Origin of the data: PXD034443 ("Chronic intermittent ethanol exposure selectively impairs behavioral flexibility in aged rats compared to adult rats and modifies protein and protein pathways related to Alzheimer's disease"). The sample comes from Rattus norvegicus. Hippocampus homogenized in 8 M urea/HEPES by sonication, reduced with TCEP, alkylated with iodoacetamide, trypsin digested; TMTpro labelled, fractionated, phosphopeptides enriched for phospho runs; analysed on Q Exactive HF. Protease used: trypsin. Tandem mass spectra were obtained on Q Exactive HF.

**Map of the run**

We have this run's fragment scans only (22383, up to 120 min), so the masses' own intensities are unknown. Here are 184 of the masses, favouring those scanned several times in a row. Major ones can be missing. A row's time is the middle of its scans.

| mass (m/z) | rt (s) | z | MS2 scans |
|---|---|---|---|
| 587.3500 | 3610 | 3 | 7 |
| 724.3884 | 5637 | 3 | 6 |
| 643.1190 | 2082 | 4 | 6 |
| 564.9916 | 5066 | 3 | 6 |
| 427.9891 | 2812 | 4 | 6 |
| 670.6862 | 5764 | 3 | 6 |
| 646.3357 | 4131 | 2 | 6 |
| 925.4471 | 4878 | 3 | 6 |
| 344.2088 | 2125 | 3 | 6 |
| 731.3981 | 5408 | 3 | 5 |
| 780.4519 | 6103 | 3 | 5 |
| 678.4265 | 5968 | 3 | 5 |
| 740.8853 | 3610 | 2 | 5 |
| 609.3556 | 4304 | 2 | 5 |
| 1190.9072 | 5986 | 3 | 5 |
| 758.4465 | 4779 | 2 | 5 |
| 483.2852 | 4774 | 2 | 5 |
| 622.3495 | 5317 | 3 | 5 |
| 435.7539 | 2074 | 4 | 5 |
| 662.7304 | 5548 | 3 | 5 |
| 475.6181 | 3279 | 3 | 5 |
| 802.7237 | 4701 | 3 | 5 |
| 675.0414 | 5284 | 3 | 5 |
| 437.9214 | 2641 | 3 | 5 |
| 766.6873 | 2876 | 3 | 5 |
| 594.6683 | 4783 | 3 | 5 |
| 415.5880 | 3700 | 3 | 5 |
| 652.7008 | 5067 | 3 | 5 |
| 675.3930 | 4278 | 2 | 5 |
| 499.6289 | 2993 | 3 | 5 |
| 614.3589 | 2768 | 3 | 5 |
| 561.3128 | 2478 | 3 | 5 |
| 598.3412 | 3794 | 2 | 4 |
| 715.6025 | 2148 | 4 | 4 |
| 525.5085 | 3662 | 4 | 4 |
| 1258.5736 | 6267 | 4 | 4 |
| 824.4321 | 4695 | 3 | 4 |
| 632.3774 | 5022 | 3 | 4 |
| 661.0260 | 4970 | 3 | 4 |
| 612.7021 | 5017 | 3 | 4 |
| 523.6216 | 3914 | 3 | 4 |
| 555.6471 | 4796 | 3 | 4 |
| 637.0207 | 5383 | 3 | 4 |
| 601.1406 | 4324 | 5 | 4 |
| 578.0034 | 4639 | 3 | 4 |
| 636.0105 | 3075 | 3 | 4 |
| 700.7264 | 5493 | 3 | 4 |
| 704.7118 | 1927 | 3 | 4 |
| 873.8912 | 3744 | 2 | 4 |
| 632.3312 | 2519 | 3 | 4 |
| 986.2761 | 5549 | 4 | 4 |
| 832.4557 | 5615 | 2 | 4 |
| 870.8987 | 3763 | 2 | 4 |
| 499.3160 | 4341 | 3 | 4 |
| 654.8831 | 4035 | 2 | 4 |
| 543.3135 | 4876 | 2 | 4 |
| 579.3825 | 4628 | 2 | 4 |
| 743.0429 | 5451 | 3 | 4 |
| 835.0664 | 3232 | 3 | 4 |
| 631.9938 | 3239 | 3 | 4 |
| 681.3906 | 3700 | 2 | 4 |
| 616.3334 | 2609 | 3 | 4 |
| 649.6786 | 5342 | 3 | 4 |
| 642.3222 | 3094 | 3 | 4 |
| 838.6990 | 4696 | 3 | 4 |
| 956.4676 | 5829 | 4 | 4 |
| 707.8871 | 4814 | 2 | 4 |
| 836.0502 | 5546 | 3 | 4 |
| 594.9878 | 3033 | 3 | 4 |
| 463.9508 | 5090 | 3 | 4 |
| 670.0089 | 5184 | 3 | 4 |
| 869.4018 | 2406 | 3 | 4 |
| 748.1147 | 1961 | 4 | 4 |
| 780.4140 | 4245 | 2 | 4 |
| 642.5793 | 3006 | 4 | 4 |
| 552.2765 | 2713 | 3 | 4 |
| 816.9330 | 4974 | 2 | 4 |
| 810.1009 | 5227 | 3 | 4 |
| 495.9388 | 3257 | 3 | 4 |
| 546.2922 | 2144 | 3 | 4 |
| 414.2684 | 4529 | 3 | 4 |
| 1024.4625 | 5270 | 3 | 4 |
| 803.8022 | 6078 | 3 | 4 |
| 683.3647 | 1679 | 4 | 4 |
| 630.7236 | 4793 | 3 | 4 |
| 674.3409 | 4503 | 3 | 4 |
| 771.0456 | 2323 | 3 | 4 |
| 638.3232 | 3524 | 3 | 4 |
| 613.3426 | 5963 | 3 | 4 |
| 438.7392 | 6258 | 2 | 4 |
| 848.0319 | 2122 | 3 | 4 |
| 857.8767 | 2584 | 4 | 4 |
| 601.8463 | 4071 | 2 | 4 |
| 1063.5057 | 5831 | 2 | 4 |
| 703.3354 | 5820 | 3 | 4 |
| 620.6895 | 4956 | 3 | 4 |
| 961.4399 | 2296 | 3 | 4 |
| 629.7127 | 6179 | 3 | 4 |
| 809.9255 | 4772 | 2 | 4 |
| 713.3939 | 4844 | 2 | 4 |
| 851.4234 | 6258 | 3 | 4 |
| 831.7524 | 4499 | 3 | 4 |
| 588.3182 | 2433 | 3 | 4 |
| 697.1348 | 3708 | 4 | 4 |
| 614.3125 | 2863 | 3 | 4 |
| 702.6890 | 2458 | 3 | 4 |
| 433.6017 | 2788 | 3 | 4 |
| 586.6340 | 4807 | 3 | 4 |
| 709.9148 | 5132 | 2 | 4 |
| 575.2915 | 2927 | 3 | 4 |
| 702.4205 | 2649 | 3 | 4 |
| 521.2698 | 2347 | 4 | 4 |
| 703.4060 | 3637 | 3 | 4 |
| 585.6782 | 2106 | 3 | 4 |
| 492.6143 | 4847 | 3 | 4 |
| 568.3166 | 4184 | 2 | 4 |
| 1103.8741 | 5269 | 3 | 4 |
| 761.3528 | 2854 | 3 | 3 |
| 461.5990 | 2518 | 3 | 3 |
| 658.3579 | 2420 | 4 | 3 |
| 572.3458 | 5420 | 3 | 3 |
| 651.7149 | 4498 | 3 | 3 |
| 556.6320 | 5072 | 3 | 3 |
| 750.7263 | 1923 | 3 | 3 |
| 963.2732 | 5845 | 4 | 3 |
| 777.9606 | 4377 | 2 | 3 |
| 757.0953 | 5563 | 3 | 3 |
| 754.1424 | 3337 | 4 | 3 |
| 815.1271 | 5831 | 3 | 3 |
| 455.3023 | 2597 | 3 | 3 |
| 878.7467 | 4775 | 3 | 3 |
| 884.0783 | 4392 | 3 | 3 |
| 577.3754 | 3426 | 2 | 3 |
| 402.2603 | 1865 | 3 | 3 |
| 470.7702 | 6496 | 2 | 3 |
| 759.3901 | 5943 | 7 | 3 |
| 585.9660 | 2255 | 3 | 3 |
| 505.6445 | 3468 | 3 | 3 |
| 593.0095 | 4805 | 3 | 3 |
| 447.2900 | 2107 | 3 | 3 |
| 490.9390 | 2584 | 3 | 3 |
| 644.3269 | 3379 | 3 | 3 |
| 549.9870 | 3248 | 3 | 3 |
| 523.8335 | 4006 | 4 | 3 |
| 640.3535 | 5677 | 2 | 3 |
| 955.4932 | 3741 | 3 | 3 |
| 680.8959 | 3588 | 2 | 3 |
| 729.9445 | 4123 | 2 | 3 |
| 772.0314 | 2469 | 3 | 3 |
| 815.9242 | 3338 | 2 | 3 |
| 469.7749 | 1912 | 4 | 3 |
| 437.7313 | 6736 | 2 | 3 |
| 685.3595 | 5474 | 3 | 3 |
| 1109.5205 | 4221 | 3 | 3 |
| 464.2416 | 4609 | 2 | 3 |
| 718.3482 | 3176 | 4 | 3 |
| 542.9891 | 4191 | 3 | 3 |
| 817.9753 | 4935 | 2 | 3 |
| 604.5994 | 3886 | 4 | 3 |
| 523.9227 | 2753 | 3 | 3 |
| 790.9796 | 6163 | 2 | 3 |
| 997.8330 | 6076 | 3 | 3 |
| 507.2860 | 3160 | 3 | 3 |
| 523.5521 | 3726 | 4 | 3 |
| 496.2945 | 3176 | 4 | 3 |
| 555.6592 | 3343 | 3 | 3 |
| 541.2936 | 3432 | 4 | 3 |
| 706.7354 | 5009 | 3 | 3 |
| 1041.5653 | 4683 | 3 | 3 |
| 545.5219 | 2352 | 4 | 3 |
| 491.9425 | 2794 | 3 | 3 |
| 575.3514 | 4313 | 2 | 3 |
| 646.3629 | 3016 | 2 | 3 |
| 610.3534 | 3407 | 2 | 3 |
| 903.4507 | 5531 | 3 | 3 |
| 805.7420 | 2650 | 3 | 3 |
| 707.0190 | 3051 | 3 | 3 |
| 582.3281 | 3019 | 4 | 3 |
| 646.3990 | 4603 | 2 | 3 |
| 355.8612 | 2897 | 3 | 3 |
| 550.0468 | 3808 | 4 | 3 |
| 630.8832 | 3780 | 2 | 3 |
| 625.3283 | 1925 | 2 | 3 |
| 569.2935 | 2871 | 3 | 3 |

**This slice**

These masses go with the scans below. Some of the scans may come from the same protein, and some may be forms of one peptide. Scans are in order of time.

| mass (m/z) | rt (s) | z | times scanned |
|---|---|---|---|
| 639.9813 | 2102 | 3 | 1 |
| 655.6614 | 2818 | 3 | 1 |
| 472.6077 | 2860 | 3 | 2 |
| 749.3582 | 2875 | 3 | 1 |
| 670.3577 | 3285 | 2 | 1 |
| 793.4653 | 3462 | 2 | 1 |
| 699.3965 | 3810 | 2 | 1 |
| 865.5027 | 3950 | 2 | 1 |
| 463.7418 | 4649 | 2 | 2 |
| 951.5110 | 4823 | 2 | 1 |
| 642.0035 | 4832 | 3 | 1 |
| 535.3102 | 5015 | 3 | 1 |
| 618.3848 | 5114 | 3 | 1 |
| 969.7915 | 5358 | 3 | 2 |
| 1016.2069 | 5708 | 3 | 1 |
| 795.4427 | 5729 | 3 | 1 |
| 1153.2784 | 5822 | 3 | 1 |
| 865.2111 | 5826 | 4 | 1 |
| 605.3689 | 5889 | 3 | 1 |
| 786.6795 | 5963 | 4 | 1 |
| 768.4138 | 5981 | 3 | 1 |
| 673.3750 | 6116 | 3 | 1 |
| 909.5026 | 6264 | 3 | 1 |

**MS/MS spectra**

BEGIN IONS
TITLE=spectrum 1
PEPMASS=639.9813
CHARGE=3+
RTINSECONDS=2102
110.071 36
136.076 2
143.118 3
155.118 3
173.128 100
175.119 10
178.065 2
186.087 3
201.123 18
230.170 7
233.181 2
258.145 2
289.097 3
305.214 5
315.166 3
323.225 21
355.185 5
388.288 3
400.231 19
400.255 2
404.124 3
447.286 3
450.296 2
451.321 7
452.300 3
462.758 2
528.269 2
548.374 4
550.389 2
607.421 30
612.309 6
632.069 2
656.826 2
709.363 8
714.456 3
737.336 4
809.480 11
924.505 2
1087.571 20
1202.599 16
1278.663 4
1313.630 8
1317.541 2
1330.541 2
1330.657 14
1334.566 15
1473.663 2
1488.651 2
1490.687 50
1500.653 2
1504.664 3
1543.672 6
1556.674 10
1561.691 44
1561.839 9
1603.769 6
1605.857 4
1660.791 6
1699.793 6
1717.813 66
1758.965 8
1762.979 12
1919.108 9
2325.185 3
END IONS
Hits: {"TVGGIC[+57.0215]QDYDSDK[+304.2071]R": "99%"}
Protein: Copine-6 (Cpne6, A6KH05)
Fragment assignments:
Y immonium	136.076
a(2)	173.128
y(1)	175.119
b(2)	201.123
b(3)	258.145
C[+57.0215]Q internal	289.097
whole tag	305.214
b(4)	315.166
C[+57.0215]QD internal	404.124
y(5)(2+)	462.758
y(2)	607.421
y(8)-H2O(2+)	656.826
y(9)-NH3(2+)	737.336
y(4)	809.480
y(5)	924.505
y(6)	1087.571
y(7)	1202.599
y(8)-NH3	1313.630
y(8)	1330.657
y(9)-NH3	1473.663
y(9)	1490.687
y(10)	1603.769
y(11)	1660.791
y(12)-H2O	1699.793
y(12)	1717.813

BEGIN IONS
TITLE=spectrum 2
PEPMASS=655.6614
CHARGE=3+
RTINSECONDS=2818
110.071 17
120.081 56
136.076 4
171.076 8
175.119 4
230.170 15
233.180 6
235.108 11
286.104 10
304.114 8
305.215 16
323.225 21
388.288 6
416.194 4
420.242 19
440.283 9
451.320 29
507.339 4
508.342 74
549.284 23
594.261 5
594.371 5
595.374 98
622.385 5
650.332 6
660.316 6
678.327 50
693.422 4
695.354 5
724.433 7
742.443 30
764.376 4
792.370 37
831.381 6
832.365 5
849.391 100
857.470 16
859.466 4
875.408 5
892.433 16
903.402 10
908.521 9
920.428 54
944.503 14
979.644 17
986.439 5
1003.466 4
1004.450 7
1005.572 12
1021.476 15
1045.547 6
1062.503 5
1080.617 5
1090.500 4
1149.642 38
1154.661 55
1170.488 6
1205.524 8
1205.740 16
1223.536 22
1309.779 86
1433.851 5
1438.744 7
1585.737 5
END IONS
Hits: {"[+304.2071]-DEENGATSDFSGK[+304.2071]": "99%"}
Protein: Sacsin (Sacs, D4A1D3)
Fragment assignments:
F immonium	120.081
FS internal	235.108
TSD-H2O internal	286.104
TSD internal	304.114
whole tag	305.215
b(1)	420.242
y(1)	451.320
y(2)	508.342
b(2)	549.284
y(3)	595.374
a(3)	650.332
b(3)-H2O	660.316
b(3)	678.327
y(4)-H2O	724.433
y(4)	742.443
a(4)	764.376
b(4)	792.370
b(5)-H2O	831.381
b(5)-NH3	832.365
b(5)	849.391
y(5)	857.470
a(6)	892.433
b(6)-NH3	903.402
b(6)	920.428
y(6)	944.503
b(7)-H2O	1003.466
b(7)-NH3	1004.450
b(7)	1021.476
y(7)	1045.547
b(8)-H2O	1090.500
b(9)-H2O	1205.524
b(9)	1223.536

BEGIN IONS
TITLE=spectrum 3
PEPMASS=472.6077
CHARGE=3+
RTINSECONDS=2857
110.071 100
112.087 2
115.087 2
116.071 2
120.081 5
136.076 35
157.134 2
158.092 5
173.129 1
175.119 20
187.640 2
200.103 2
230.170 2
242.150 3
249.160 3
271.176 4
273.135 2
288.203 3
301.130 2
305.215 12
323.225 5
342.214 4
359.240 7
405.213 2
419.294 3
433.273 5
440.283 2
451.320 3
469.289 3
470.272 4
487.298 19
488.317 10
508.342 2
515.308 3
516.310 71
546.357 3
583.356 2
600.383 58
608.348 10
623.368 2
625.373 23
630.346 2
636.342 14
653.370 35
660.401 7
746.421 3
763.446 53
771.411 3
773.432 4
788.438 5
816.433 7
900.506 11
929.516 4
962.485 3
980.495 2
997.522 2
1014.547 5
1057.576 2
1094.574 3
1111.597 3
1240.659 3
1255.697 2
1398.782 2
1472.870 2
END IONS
Hits: {"[+304.2071]-PNHYLQALR": "99%"}
Protein: Copine-6 (Cpne6, A6KH05)
Fragment assignments:
H immonium	110.071
R-NH3 immonium	112.087
Y immonium	136.076
y(1)-NH3	158.092
y(1)	175.119
QA internal	200.103
LQ internal	242.150
y(2)-NH3	271.176
HY-CO internal	273.135
y(2)	288.203
HY internal	301.130
whole tag	305.215
y(3)-NH3	342.214
y(3)	359.240
YLQ internal	405.213
y(4)-H2O	469.289
y(4)-NH3	470.272
y(4)	487.298
a(2)	488.317
b(2)	516.310
y(5)-NH3	583.356
y(5)	600.383
a(3)	625.373
b(3)-NH3	636.342
b(3)	653.370
y(6)-NH3	746.421
y(6)	763.446
a(4)	788.438
b(4)	816.433
y(7)	900.506
b(5)	929.516
y(8)-NH3	997.522
y(8)	1014.547
b(6)	1057.576

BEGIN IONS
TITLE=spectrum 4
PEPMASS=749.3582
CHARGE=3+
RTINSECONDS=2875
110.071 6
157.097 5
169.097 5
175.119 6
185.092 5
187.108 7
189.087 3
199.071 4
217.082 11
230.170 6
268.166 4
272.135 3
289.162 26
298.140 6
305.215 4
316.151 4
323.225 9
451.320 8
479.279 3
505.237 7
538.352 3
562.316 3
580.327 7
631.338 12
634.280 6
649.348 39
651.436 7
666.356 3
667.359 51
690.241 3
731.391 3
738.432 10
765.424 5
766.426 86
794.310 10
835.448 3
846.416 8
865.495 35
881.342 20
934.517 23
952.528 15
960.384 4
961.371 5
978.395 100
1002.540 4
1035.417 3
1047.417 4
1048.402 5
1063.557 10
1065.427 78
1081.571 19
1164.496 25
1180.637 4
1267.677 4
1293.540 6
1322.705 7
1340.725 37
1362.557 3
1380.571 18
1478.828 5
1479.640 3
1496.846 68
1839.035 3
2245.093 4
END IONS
Hits: {"[+304.2071]-SSTSVVSEVSPSC[+57.0215]ETDNR as its M+1 isotope": "99%"}
Protein: Golgin A3 (Golga3, D3ZLD5)
Fragment assignments:
SP-CO internal	157.097
SV-H2O internal	169.097
y(1)	175.119
SP internal	185.092
SV internal	187.108
ST internal	189.087
SE-H2O internal	199.071
SE internal	217.082
y(2)-NH3	272.135
y(2)	289.162
VSE-H2O internal	298.140
whole tag	305.215
VSE internal	316.151
b(2)	479.279
y(4)	505.237
b(3)-H2O	562.316
b(3)	580.327
y(5)	634.280
b(4)-H2O	649.348
b(4)	667.359
PSC[+57.0215]ETD internal	690.241
a(5)	738.432
b(5)	766.426
y(6)	794.310
b(6)	865.495
y(7)	881.342
b(7)-H2O	934.517
b(7)	952.528
y(8)-H2O	960.384
y(8)-NH3	961.371
y(8)	978.395
y(9)-H2O	1047.417
y(9)-NH3	1048.402
b(8)-H2O	1063.557
y(9)	1065.427
b(8)	1081.571
y(10)	1164.496
b(9)	1180.637
b(10)	1267.677
y(11)	1293.540
y(12)-H2O	1362.557
y(12)	1380.571
y(13)	1479.640

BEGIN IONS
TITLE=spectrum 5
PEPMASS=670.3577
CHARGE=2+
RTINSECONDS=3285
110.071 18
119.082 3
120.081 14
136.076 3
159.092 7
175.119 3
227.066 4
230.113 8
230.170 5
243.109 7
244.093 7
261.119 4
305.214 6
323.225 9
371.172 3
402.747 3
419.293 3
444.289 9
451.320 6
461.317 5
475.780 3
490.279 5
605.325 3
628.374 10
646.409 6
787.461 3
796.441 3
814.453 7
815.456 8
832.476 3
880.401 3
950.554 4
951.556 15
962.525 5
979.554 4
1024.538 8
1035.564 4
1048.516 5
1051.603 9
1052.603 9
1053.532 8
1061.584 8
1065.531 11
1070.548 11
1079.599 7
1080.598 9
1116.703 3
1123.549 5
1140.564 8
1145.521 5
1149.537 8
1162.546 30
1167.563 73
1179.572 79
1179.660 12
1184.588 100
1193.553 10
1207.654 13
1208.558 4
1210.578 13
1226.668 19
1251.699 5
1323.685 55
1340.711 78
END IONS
Hits: {"[+304.2071]-RPSWFTQN": "90%"}
Protein: Large ribosomal subunit protein bL32m (Mrpl32, D4AEG6)
Fragment assignments:
F immonium	120.081
W immonium	159.092
y(2)-H2O	243.109
y(2)-NH3	244.093
y(2)	261.119
whole tag	305.214
b(1)	461.317
b(3)-NH3	628.374
b(4)-NH3	814.453
a(6)	1051.603
a(6)+i	1052.603
b(6)-H2O	1061.584
b(6)	1079.599
a(7)	1179.660
b(7)	1207.654

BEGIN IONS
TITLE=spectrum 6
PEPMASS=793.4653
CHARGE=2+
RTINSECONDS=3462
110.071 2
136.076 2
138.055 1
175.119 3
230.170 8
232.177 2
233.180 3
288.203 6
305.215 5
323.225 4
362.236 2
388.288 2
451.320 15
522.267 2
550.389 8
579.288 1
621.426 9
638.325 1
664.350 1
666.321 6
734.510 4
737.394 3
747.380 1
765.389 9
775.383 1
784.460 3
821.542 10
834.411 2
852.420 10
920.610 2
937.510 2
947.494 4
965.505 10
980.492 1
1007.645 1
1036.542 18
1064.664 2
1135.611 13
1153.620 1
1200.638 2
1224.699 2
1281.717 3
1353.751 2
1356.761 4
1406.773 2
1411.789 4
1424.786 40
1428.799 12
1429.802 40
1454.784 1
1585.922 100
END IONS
Hits: {"[+304.2071]-GC[+57.0215]GSVSLAVK[+304.2071]": "99%"}
Protein: Sacsin (Sacs, D4A1D3)
Fragment assignments:
whole tag	305.215
b(1)	362.236
y(1)	451.320
b(2)	522.267
y(2)	550.389
b(3)	579.288
y(3)	621.426
a(4)	638.325
b(4)	666.321
y(4)	734.510
a(5)	737.394
b(5)-H2O	747.380
b(5)	765.389
precursor-H2O(2+)	784.460
y(5)	821.542
b(6)-H2O	834.411
b(6)	852.420
y(6)	920.610
a(7)	937.510
b(7)-H2O	947.494
b(7)	965.505
y(7)	1007.645
b(8)	1036.542
y(8)	1064.664
b(9)	1135.611
y(9)	1224.699
precursor	1585.922

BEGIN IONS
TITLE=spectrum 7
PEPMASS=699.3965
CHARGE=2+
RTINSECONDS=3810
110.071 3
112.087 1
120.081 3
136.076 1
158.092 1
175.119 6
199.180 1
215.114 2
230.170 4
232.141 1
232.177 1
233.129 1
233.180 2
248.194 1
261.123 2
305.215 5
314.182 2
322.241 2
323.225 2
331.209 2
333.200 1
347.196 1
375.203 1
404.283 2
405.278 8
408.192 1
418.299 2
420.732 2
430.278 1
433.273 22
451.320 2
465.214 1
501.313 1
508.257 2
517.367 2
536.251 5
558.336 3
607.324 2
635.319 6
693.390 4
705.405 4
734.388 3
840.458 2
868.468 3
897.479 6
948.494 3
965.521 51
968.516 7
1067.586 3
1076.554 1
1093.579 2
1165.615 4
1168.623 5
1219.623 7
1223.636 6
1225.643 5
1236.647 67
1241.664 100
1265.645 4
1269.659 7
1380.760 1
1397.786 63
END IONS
Hits: {"[+304.2071]-QPYFGAVVGR": "99%"}
Protein: Galactose mutarotase (Galm, Q66HG4)
Fragment assignments:
R-NH3 immonium	112.087
F immonium	120.081
Y immonium	136.076
y(1)-NH3	158.092
y(1)	175.119
y(2)-NH3	215.114
y(2)	232.141
whole tag	305.215
y(3)-NH3	314.182
y(3)	331.209
FGAV internal	375.203
a(1)	405.278
PYF internal	408.192
y(4)	430.278
b(1)	433.273
PYFG internal	465.214
y(5)	501.313
PYFGA internal	536.251
y(6)	558.336
PYFGAV internal	635.319
b(3)	693.390
y(7)	705.405
b(4)	840.458
y(8)	868.468
b(5)	897.479
y(9)-NH3	948.494
y(9)	965.521
b(6)	968.516
b(7)	1067.586
precursor	1397.786

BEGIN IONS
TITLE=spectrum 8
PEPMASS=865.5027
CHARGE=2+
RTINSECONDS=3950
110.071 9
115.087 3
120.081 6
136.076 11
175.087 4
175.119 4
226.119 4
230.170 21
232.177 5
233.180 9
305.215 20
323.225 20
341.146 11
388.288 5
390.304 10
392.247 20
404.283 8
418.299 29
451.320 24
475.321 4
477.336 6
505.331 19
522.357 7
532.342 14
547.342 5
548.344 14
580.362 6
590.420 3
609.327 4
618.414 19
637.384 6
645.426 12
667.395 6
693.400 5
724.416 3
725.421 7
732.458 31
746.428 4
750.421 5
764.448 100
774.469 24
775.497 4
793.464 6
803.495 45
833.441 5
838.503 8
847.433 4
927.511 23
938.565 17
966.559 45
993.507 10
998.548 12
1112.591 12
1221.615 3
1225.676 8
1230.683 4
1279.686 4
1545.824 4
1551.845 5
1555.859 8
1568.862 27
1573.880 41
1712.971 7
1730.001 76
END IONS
Hits: {"[+304.2071]-SILNAYPSEK[+304.2071]": "99%"}
Protein: Sacsin (Sacs, D4A1D3)
Fragment assignments:
Y immonium	136.076
whole tag	305.215
b(1)	392.247
y(1)	451.320
a(2)	477.336
b(2)	505.331
y(2)	580.362
a(3)	590.420
b(3)	618.414
y(3)	667.395
b(4)	732.458
y(4)	764.448
a(5)	775.497
b(5)	803.495
y(5)	927.511
a(6)	938.565
b(6)	966.559
y(6)	998.548
y(7)	1112.591
y(8)	1225.676
b(9)	1279.686
precursor	1730.001

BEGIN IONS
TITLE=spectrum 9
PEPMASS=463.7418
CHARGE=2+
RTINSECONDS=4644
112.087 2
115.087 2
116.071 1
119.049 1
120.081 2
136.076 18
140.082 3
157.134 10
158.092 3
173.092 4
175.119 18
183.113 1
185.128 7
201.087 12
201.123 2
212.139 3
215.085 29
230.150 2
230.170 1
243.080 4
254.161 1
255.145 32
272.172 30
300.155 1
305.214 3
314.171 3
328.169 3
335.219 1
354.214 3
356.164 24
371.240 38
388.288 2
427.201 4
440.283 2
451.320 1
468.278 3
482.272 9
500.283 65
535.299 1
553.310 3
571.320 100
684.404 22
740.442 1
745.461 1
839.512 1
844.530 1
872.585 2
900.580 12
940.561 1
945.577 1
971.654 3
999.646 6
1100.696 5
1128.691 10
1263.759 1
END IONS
Hits: {"[+42.0106]-M[+15.9949]ALSPPPR": "40%"}
Protein: RCG46085 (rCG_46085, A6ICA1), if the peptide is right
Fragment assignments:
R-NH3 immonium	112.087
y(1)-NH3	158.092
y(1)	175.119
b(2)-H2O	243.080
y(2)-H2O	254.161
y(2)-NH3	255.145
y(2)	272.172
b(3)-H2O	356.164
y(5)-H2O	535.299
y(5)	553.310

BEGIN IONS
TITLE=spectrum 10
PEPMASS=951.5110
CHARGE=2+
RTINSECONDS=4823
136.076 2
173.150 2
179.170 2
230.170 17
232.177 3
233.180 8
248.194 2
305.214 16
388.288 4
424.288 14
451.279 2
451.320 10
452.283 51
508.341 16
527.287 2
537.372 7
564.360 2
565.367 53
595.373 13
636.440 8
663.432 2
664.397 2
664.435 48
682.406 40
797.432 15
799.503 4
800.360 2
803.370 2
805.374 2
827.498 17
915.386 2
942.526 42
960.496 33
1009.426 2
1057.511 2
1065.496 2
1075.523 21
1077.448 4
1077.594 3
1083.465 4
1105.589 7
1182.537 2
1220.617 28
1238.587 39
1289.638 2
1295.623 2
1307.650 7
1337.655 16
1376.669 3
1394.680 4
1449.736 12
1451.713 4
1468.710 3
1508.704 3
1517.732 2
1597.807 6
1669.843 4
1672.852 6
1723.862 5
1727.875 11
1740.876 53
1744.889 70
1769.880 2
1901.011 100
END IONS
Hits: {"[+304.2071]-FLVYDYDSSGK[+304.2071]": "99%"}
Protein: Copine-6 (Cpne6, A6KH05)
Fragment assignments:
Y immonium	136.076
whole tag	305.214
a(1)	424.288
y(1)	451.320
b(1)	452.283
y(2)	508.341
a(2)	537.372
b(2)	565.367
y(3)	595.373
a(3)	636.440
y(4)-H2O	664.397
b(3)	664.435
y(4)	682.406
y(5)	797.432
a(4)	799.503
b(4)	827.498
b(5)	942.526
y(6)	960.496
y(7)-H2O	1057.511
y(7)	1075.523
a(6)	1077.594
b(6)	1105.589
b(7)	1220.617
y(8)	1238.587
b(8)-H2O	1289.638
b(8)	1307.650
y(9)	1337.655
b(9)-H2O	1376.669
b(9)	1394.680
b(10)	1451.713

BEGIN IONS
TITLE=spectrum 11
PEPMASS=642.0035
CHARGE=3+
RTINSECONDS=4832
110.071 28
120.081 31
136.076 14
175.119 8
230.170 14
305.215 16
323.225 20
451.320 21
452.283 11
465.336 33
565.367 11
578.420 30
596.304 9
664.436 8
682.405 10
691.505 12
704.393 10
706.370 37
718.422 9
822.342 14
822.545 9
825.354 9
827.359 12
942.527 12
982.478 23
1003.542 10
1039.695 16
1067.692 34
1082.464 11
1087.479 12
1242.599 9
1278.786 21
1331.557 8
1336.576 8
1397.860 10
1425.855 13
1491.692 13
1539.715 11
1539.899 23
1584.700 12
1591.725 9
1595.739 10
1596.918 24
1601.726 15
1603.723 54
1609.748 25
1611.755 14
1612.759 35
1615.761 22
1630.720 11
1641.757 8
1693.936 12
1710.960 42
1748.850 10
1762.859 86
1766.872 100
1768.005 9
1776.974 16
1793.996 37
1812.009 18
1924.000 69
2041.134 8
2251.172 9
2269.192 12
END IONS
Hits: {"[+304.2071]-FLVYDYDSSGK[+304.2071] and a sodium ion in place of a proton (+21.982 Da), position not fixed by the fragments": "40%"}
Protein: Copine-6 (Cpne6, A6KH05), if the peptide is right
Fragment assignments:
F immonium	120.081
Y immonium	136.076
whole tag	305.215
y(1)	451.320
b(1)	452.283
b(2)	565.367
b(3)	664.436
y(4)	682.405
b(5)	942.527
y(6)	982.478
b(7)	1242.599
precursor	1924.000

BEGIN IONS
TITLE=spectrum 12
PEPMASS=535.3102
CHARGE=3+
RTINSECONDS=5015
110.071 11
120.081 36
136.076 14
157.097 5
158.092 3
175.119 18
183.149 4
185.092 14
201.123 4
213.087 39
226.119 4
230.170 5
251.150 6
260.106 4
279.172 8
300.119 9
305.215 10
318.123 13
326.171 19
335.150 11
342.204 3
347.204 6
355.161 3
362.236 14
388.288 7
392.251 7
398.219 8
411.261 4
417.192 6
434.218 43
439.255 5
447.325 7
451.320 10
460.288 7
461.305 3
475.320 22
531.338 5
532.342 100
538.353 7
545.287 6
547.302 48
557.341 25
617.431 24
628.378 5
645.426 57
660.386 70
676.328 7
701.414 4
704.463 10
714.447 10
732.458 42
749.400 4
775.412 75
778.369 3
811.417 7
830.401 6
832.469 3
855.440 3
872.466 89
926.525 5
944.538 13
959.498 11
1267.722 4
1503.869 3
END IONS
Hits: {"[+304.2071]-GLGLSPDLIVC[+57.0215]R": "99%"}
Protein: CTP synthase 2 (Ctps2, Q5U2N0)
Fragment assignments:
SP-CO internal	157.097
y(1)-NH3	158.092
y(1)	175.119
SP internal	185.092
LS internal	201.123
PD internal	213.087
VC[+57.0215] internal	260.106
SPD internal	300.119
whole tag	305.215
y(2)-NH3	318.123
PDL internal	326.171
y(2)	335.150
DLI internal	342.204
b(1)	362.236
y(3)-NH3	417.192
y(3)	434.218
PDLI internal	439.255
a(2)	447.325
b(2)	475.320
b(3)	532.342
y(4)	547.302
a(4)	617.431
b(4)	645.426
y(5)	660.386
a(5)	704.463
b(5)-H2O	714.447
b(5)	732.458
y(6)	775.412
y(7)-NH3	855.440
y(7)	872.466
b(7)-H2O	926.525
b(7)	944.538
y(8)	959.498

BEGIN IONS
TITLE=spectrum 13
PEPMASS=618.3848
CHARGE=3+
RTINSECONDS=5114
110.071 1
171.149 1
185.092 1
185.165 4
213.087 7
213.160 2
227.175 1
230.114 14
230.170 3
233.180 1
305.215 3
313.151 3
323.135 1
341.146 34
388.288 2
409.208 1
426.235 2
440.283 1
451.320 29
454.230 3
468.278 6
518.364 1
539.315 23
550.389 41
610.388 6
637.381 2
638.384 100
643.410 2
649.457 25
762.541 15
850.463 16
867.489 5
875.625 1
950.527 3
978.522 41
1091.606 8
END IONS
Hits: {"[+304.2071]-YAVPDQILVVK[+304.2071]": "99%"}
Protein: Acetyl-coenzyme A synthetase (Acss1, D3ZZN3)
Fragment assignments:
PD-CO internal	185.092
LV-CO internal	185.165
PD internal	213.087
LV internal	213.160
IL internal	227.175
whole tag	305.215
PDQ internal	341.146
a(1)	440.283
y(1)	451.320
PDQI internal	454.230
b(1)	468.278
b(2)	539.315
y(2)	550.389
a(3)	610.388
b(3)	638.384
y(3)	649.457
y(4)	762.541
b(5)	850.463
y(5)	875.625
a(6)	950.527
b(6)	978.522
b(7)	1091.606

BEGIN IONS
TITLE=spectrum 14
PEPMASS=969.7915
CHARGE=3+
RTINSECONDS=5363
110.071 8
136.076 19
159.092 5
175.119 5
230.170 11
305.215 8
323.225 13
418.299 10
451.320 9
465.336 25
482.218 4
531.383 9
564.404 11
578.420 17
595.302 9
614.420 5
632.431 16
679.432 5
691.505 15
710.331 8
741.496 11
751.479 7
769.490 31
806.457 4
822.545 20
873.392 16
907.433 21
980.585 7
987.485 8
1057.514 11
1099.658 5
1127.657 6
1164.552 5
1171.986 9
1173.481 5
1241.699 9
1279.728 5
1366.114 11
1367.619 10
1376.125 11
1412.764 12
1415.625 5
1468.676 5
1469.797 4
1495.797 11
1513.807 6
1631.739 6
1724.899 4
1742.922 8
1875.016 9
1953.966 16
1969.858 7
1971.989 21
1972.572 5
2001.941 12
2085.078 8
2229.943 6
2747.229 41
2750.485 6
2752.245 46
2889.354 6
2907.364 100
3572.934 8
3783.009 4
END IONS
Hits: unassigned

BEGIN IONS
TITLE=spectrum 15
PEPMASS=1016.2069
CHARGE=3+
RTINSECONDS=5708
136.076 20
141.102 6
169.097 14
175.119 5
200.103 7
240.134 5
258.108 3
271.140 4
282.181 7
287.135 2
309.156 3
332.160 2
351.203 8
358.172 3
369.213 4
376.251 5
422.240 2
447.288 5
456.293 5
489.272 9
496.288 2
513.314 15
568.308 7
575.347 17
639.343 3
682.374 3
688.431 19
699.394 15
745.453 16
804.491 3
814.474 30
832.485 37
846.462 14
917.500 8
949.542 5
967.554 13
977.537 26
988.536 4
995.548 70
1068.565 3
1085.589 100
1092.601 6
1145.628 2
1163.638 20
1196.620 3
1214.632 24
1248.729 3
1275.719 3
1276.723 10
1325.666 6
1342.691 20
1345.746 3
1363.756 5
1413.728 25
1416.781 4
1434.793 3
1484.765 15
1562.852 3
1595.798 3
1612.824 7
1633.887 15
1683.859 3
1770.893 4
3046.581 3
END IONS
Hits: {"[+304.2071]-AAQLGSYPALSAQAAQEPAAFWGPLAR": "99%"}
Protein: Acetyl-coenzyme A synthetase (Acss1, D3ZZN3)
Fragment assignments:
Y immonium	136.076
PA-CO internal	141.102
PA internal	169.097
y(1)	175.119
AQ internal	200.103
PAA internal	240.134
QE internal	258.108
AQA internal	271.140
PAL internal	282.181
SAQ internal	287.135
YPA internal	332.160
SAQA internal	358.172
PALS internal	369.213
b(1)	376.251
b(2)	447.288
y(4)	456.293
y(5)-NH3	496.288
y(5)	513.314
PALSAQ internal	568.308
b(3)	575.347
y(6)-NH3	682.374
b(4)	688.431
y(6)	699.394
b(5)	745.453
a(6)	804.491
b(6)-H2O	814.474
b(6)	832.485
y(7)	846.462
y(8)	917.500
a(7)	967.554
b(7)-H2O	977.537
y(9)	988.536
b(7)	995.548
y(10)-NH3	1068.565
y(10)	1085.589
b(8)	1092.601
b(9)-H2O	1145.628
b(9)	1163.638
y(11)-H2O	1196.620
y(11)	1214.632
a(10)	1248.729
b(10)	1276.723
y(12)-NH3	1325.666
y(12)	1342.691
b(11)-H2O	1345.746
b(11)	1363.756
y(13)	1413.728
b(12)-H2O	1416.781
b(12)	1434.793
y(14)	1484.765
b(13)	1562.852
y(15)-NH3	1595.798
y(15)	1612.824
b(14)	1633.887
y(16)	1683.859
y(17)	1770.893

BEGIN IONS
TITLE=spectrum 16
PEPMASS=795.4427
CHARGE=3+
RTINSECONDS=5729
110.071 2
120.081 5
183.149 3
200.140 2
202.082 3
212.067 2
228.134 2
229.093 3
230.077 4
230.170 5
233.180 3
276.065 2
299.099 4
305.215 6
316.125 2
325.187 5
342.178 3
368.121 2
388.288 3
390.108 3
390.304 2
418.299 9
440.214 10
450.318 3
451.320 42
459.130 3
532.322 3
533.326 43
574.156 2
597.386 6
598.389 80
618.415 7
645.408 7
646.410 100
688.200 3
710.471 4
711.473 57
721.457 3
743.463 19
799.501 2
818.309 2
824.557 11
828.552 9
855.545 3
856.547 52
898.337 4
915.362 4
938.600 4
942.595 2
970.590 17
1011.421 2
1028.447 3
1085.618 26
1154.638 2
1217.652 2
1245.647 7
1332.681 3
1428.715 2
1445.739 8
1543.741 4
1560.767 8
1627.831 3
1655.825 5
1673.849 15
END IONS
Hits: {"[+304.2071]-LDLPINDC[+57.0215]SNNLLFK[+304.2071]": "99%"}
Protein: CTP synthase 2 (Ctps2, Q5U2N0)
Fragment assignments:
F immonium	120.081
IN-CO internal	200.140
SN internal	202.082
IN internal	228.134
NN internal	229.093
ND internal	230.077
DC[+57.0215] internal	276.065
whole tag	305.215
SNN internal	316.125
PIN internal	325.187
NNL internal	342.178
NDC[+57.0215] internal	390.108
a(1)	390.304
b(1)	418.299
PIND internal	440.214
y(1)	451.320
b(2)	533.326
y(2)	598.389
a(3)	618.415
b(3)	646.410
y(3)	711.473
b(4)	743.463
y(4)	824.557
a(5)	828.552
b(5)	856.547
y(5)	938.600
a(6)	942.595
b(6)	970.590
b(7)	1085.618
a(8)	1217.652
b(8)	1245.647
b(9)	1332.681
b(10)-H2O	1428.715
b(11)-NH3	1543.741
b(11)	1560.767
b(12)-H2O	1655.825
b(12)	1673.849

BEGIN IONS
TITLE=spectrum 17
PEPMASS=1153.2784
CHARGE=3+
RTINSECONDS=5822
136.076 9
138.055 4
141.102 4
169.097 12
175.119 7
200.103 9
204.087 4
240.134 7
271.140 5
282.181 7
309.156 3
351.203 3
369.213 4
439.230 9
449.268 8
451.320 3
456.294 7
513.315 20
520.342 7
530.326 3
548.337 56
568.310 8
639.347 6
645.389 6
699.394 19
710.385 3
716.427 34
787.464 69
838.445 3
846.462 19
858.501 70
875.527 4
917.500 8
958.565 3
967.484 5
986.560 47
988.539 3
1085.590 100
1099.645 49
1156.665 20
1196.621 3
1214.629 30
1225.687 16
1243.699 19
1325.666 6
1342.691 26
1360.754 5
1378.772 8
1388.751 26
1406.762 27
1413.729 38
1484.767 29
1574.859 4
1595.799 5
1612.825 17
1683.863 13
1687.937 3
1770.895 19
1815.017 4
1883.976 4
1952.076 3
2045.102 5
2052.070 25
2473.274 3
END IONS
Against scan 15, this peptide measures about 411.21 Da heavier. Shared peaks include scan 15's y(10), y(11), y(12), y(13), y(14), y(15), y(16) and y(17). Moved by the same mass: that scan's b(1) to 787.464 (b(6) here), b(2) to 858.501 (b(7) here), b(3) to 986.560 (b(8) here), b(4) to 1099.645 (b(9) here), b(5) to 1156.665 (b(10) here).
Hits: {"[+304.2071]-GSVPAAAQLGSYPALSAQAAQEPAAFWGPLAR": "99%"}
Protein: Acetyl-coenzyme A synthetase (Acss1, D3ZZN3)
Fragment assignments:
Y immonium	136.076
PA-CO internal	141.102
PA internal	169.097
y(1)	175.119
AQ internal	200.103
PAA internal	240.134
AAQ internal	271.140
PAL internal	282.181
PALS internal	369.213
PAAAQ internal	439.230
b(2)	449.268
y(4)	456.294
y(5)	513.315
a(3)	520.342
b(3)-H2O	530.326
b(3)	548.337
PALSAQ internal	568.310
b(4)	645.389
y(6)	699.394
b(5)	716.427
b(6)	787.464
y(7)	846.462
b(7)	858.501
y(8)	917.500
a(8)	958.565
b(8)	986.560
y(9)	988.539
y(10)	1085.590
b(9)	1099.645
b(10)	1156.665
y(11)-H2O	1196.621
y(11)	1214.629
b(11)-H2O	1225.687
b(11)	1243.699
y(12)-NH3	1325.666
y(12)	1342.691
a(12)	1378.772
b(12)-H2O	1388.751
b(12)	1406.762
y(13)	1413.729
y(14)	1484.767
b(14)	1574.859
y(15)-NH3	1595.799
y(15)	1612.825
y(16)	1683.863
b(15)	1687.937
y(17)	1770.895
y(18)	1883.976
b(19)	2045.102
y(20)	2052.070

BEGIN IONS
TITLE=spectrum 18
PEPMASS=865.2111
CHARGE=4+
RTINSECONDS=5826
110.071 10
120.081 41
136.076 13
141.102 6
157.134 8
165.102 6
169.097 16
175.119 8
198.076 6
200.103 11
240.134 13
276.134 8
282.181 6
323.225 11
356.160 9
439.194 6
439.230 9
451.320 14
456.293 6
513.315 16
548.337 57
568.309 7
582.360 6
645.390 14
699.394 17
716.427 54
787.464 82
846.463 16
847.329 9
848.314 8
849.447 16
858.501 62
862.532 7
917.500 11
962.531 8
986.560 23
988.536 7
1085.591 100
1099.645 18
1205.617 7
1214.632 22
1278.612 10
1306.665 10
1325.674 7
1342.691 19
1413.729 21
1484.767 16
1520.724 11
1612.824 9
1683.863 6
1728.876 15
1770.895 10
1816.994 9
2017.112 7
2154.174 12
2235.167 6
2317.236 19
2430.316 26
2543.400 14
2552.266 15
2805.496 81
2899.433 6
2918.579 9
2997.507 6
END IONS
Same neutral mass as scan 17, at another charge and at about the same time. Recurring here: scan 17's y(10), y(11), y(12), y(13), y(14), y(15), y(16) and y(17).
Hits: {"[+304.2071]-GSVPAAAQLGSYPALSAQAAQEPAAFWGPLAR": "99%"}
Protein: Acetyl-coenzyme A synthetase (Acss1, D3ZZN3)
Fragment assignments:
F immonium	120.081
Y immonium	136.076
PA-CO internal	141.102
PA internal	169.097
y(1)	175.119
AQ internal	200.103
PAA internal	240.134
PAL internal	282.181
PAAAQ internal	439.230
y(4)	456.293
y(5)	513.315
b(3)	548.337
PALSAQ internal	568.309
b(4)	645.390
y(6)	699.394
b(5)	716.427
b(6)	787.464
y(7)	846.463
b(7)	858.501
y(8)	917.500
b(8)	986.560
y(9)	988.536
y(10)	1085.591
b(9)	1099.645
y(11)	1214.632
y(12)-NH3	1325.674
y(12)	1342.691
y(13)	1413.729
y(14)	1484.767
y(15)	1612.824
y(16)	1683.863
y(17)	1770.895

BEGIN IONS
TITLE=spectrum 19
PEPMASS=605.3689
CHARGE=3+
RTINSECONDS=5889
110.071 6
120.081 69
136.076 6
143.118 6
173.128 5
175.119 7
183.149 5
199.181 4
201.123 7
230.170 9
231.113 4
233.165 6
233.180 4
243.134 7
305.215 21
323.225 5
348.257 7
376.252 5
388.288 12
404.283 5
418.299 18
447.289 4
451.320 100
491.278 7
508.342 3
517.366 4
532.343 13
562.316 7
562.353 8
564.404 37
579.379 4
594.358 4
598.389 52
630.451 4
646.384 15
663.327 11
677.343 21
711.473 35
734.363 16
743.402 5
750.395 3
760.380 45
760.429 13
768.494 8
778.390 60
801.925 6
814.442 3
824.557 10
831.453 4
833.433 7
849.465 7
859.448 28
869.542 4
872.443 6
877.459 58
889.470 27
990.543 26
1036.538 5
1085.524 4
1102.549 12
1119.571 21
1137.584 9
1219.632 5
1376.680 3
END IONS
Hits: {"[+304.2071]-ADADTVLLFLK[+304.2071]": "99%"}
Protein: Sacsin (Sacs, D4A1D3)
Fragment assignments:
F immonium	120.081
TV-CO internal	173.128
TV internal	201.123
whole tag	305.215
a(1)	348.257
b(1)	376.252
y(1)	451.320
b(2)	491.278
b(3)	562.316
y(2)	564.404
b(4)	677.343
y(3)	711.473
a(5)	750.395
b(5)-H2O	760.380
b(5)	778.390
y(4)	824.557
a(6)	849.465
b(6)-H2O	859.448
b(6)	877.459
b(7)	990.543

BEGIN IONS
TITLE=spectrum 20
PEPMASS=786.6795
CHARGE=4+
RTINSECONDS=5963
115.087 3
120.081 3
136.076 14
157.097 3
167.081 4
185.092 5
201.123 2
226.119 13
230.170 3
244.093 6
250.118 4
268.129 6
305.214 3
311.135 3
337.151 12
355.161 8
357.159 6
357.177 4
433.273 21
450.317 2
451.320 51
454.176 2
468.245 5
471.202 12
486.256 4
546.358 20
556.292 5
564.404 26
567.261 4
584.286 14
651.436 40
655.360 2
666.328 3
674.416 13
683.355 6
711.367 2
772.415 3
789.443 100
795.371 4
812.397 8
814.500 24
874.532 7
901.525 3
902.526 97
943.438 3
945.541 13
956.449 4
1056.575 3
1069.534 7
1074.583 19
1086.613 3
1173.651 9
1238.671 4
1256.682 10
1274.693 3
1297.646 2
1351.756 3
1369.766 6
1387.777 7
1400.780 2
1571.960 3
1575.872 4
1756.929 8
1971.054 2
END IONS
Hits: {"[+304.2071]-QIQDLPSTSLPQMNLVEMYSLK[+304.2071]": "99%"}
Protein: Choline/ethanolamine kinase (Chkb, O54783)
Fragment assignments:
Y immonium	136.076
PS-CO internal	157.097
PS-H2O internal	167.081
PS internal	185.092
SL internal	201.123
PQ internal	226.119
QD internal	244.093
whole tag	305.214
PQM internal	357.159
IQD internal	357.177
b(1)	433.273
y(1)	451.320
PQMN internal	471.202
PSTSL internal	486.256
b(2)	546.358
y(2)	564.404
PQMNL internal	584.286
y(3)	651.436
b(3)	674.416
PQMNLV internal	683.355
b(4)-NH3	772.415
b(4)	789.443
y(4)	814.500
a(5)	874.532
b(5)	902.526
y(5)	945.541
y(6)-H2O	1056.575
y(6)	1074.583
b(7)	1086.613
y(7)	1173.651
b(9)-H2O	1256.682
b(9)	1274.693
b(10)-H2O	1369.766
b(10)	1387.777
y(9)	1400.780
y(12)	1756.929
b(15)	1971.054

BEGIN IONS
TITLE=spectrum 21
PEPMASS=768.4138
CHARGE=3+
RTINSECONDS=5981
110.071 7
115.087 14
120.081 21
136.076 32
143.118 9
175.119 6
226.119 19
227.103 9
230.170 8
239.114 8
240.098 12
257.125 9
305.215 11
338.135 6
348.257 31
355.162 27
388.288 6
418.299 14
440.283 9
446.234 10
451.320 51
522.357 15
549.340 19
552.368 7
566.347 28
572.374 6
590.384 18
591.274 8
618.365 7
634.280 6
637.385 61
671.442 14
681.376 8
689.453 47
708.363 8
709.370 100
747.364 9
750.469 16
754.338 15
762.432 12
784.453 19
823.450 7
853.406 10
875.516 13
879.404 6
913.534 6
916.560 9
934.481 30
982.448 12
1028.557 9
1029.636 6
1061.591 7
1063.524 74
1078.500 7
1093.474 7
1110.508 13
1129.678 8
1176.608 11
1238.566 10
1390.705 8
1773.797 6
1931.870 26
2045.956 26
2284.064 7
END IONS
Hits: {"[+304.2071]-LMC[+57.0215]PQEIVDYIADK[+304.2071]": "99%"}
Protein: Acyl carrier protein (Ndufab1, A6I8V9)
Fragment assignments:
Y immonium	136.076
PQ internal	226.119
whole tag	305.215
PQE internal	355.162
b(1)	418.299
y(1)	451.320
b(2)	549.340
y(2)	566.347
y(3)	637.385
a(3)	681.376
b(3)	709.370
y(4)	750.469
y(5)	913.534
b(5)	934.481
y(6)	1028.557
b(6)	1063.524
b(7)	1176.608
b(9)	1390.705

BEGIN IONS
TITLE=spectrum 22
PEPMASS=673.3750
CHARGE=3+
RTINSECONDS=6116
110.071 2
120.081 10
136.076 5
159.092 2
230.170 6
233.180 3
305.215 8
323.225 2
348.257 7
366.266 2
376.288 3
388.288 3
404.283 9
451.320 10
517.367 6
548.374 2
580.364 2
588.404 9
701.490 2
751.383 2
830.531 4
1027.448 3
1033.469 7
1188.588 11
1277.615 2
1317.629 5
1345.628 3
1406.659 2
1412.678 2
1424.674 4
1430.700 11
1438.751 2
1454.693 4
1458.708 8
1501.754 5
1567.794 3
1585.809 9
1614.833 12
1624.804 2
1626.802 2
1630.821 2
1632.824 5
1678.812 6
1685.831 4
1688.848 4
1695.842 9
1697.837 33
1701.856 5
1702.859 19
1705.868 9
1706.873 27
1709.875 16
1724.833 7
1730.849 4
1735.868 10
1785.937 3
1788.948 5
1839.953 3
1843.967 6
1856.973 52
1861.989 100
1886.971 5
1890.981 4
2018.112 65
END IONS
Hits: {"[+304.2071]-VLAIEYFFEEK[+304.2071] + a sodium ion in place of a proton (+21.982 Da) (site open)": "90%"}
Protein: Copine-6 (Cpne6, A6KH05)
Fragment assignments:
F immonium	120.081
Y immonium	136.076
whole tag	305.215
a(1)	376.288
b(1)	404.283
y(1)	451.320
b(2)	517.367
y(2)	580.364
b(3)	588.404
b(4)	701.490
y(9)(2+)	751.383
b(5)	830.531
y(6)	1188.588
y(7)	1317.629
b(9)	1438.751
y(9)	1501.754
b(10)	1567.794
y(10)	1614.833
precursor	2018.112

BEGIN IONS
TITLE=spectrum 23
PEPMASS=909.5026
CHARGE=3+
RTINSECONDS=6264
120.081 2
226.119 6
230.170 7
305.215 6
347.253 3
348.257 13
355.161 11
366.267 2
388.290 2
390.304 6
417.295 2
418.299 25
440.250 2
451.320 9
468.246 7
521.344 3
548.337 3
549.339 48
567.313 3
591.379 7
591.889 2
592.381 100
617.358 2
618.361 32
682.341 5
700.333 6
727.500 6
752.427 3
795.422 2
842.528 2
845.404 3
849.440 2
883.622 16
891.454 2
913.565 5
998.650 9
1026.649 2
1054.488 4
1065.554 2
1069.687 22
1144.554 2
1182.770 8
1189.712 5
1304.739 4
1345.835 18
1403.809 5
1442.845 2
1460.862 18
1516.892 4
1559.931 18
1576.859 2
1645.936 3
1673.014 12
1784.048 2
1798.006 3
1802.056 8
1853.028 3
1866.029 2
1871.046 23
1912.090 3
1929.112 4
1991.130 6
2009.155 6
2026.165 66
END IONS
Compared with scan 21, the neutral mass is about 423.27 Da heavier. Recurring here: that scan's b(1), b(2) and y(1).
Hits: {"[+304.2071]-LMC[+47.9847]PQEIVDYIADK[+304.2071]K[+304.2071]": "90%"}
Protein: Acyl carrier protein (Ndufab1, A6I8V9)
Fragment assignments:
whole tag	305.215
PQE internal	355.161
a(1)	390.304
b(1)	418.299
y(1)	451.320
PQEI internal	468.246
a(2)	521.344
b(2)	549.339
PQEIV internal	567.313
y(5)(2+)	591.889
PQEIVD internal	682.341
b(3)	700.333
y(2)	883.622
y(3)	998.650
b(6)	1054.488
y(4)	1069.687
y(5)	1182.770
y(6)	1345.835
y(7)-H2O	1442.845
y(7)	1460.862
y(8)	1559.931
y(9)	1673.014
y(10)-H2O	1784.048
y(10)	1802.056
y(11)-H2O	1912.090
y(12)-H2O	2009.155

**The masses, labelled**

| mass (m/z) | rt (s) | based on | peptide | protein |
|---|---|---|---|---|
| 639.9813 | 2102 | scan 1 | TVGGIC[+57.0215]QDYDSDK[+304.2071]R | Cpne6 |
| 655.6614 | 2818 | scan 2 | [+304.2071]-DEENGATSDFSGK[+304.2071] | Sacs |
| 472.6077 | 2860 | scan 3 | [+304.2071]-PNHYLQALR | Cpne6 |
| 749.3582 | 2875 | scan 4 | [+304.2071]-SSTSVVSEVSPSC[+57.0215]ETDNR as its M+1 isotope | Golga3 |
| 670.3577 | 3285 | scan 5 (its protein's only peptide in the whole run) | [+304.2071]-RPSWFTQN | Mrpl32 (rests on one peptide) |
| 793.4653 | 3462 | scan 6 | [+304.2071]-GC[+57.0215]GSVSLAVK[+304.2071] | Sacs |
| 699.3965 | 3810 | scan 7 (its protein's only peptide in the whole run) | [+304.2071]-QPYFGAVVGR | Galm (rests on one peptide) |
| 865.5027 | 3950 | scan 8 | [+304.2071]-SILNAYPSEK[+304.2071] | Sacs |
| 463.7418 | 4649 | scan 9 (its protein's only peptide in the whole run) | [+42.0106]-M[+15.9949]ALSPPPR (only a guess) | RCG46085 (A6ICA1), if the peptide is right (rests on one peptide) |
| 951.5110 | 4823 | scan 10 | [+304.2071]-FLVYDYDSSGK[+304.2071] | Cpne6 |
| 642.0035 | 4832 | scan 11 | [+304.2071]-FLVYDYDSSGK[+304.2071], carrying a sodium ion in place of a proton (+21.982 Da) at an undetermined site (only a guess) | Cpne6, if the peptide is right |
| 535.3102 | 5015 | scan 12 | [+304.2071]-GLGLSPDLIVC[+57.0215]R | Ctps2 |
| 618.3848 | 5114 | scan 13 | [+304.2071]-YAVPDQILVVK[+304.2071] | Acss1 |
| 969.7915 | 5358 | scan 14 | not assigned | - |
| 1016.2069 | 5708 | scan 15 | [+304.2071]-AAQLGSYPALSAQAAQEPAAFWGPLAR | Acss1 |
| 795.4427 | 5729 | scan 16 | [+304.2071]-LDLPINDC[+57.0215]SNNLLFK[+304.2071] | Ctps2 |
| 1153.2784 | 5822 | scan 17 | [+304.2071]-GSVPAAAQLGSYPALSAQAAQEPAAFWGPLAR | Acss1 |
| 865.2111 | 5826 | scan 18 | [+304.2071]-GSVPAAAQLGSYPALSAQAAQEPAAFWGPLAR | Acss1 |
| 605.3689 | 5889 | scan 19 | [+304.2071]-ADADTVLLFLK[+304.2071] | Sacs |
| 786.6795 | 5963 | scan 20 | [+304.2071]-QIQDLPSTSLPQMNLVEMYSLK[+304.2071] | Chkb |
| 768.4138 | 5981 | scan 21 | [+304.2071]-LMC[+57.0215]PQEIVDYIADK[+304.2071] | Ndufab1 |
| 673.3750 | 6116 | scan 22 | [+304.2071]-VLAIEYFFEEK[+304.2071] and a sodium ion in place of a proton (+21.982 Da), position not fixed by the fragments | Cpne6 |
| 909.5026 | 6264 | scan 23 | [+304.2071]-LMC[+47.9847]PQEIVDYIADK[+304.2071]K[+304.2071] | Ndufab1 |

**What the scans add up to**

- Scans 1, 3, 10 and 22: 4 peptides of Copine-6 (Cpne6, A6KH05). These scans cover residues 74-84, 225-235 and 334-356 of its 557 residues. Scan 11 may belong here too.
- Scans 2, 6, 8 and 19: 4 peptides of Sacsin (Sacs, D4A1D3). These scans cover residues 300-310, 429-441, 2280-2289 and 2544-2553 of its 4590 residues.
- Scans 12 and 16: 2 peptides of CTP synthase 2 (Ctps2, Q5U2N0). These scans cover residues 206-217 and 270-284 of its 586 residues.
- Scans 13, 15, 17 and 18: 3 peptides of Acetyl-coenzyme A synthetase (Acss1, D3ZZN3). These scans cover residues 40-71 and 616-626 of its 682 residues.
- Scans 21 and 23: 2 peptides of Acyl carrier protein (Ndufab1, A6I8V9). These scans cover residues 138-152 of its 156 residues.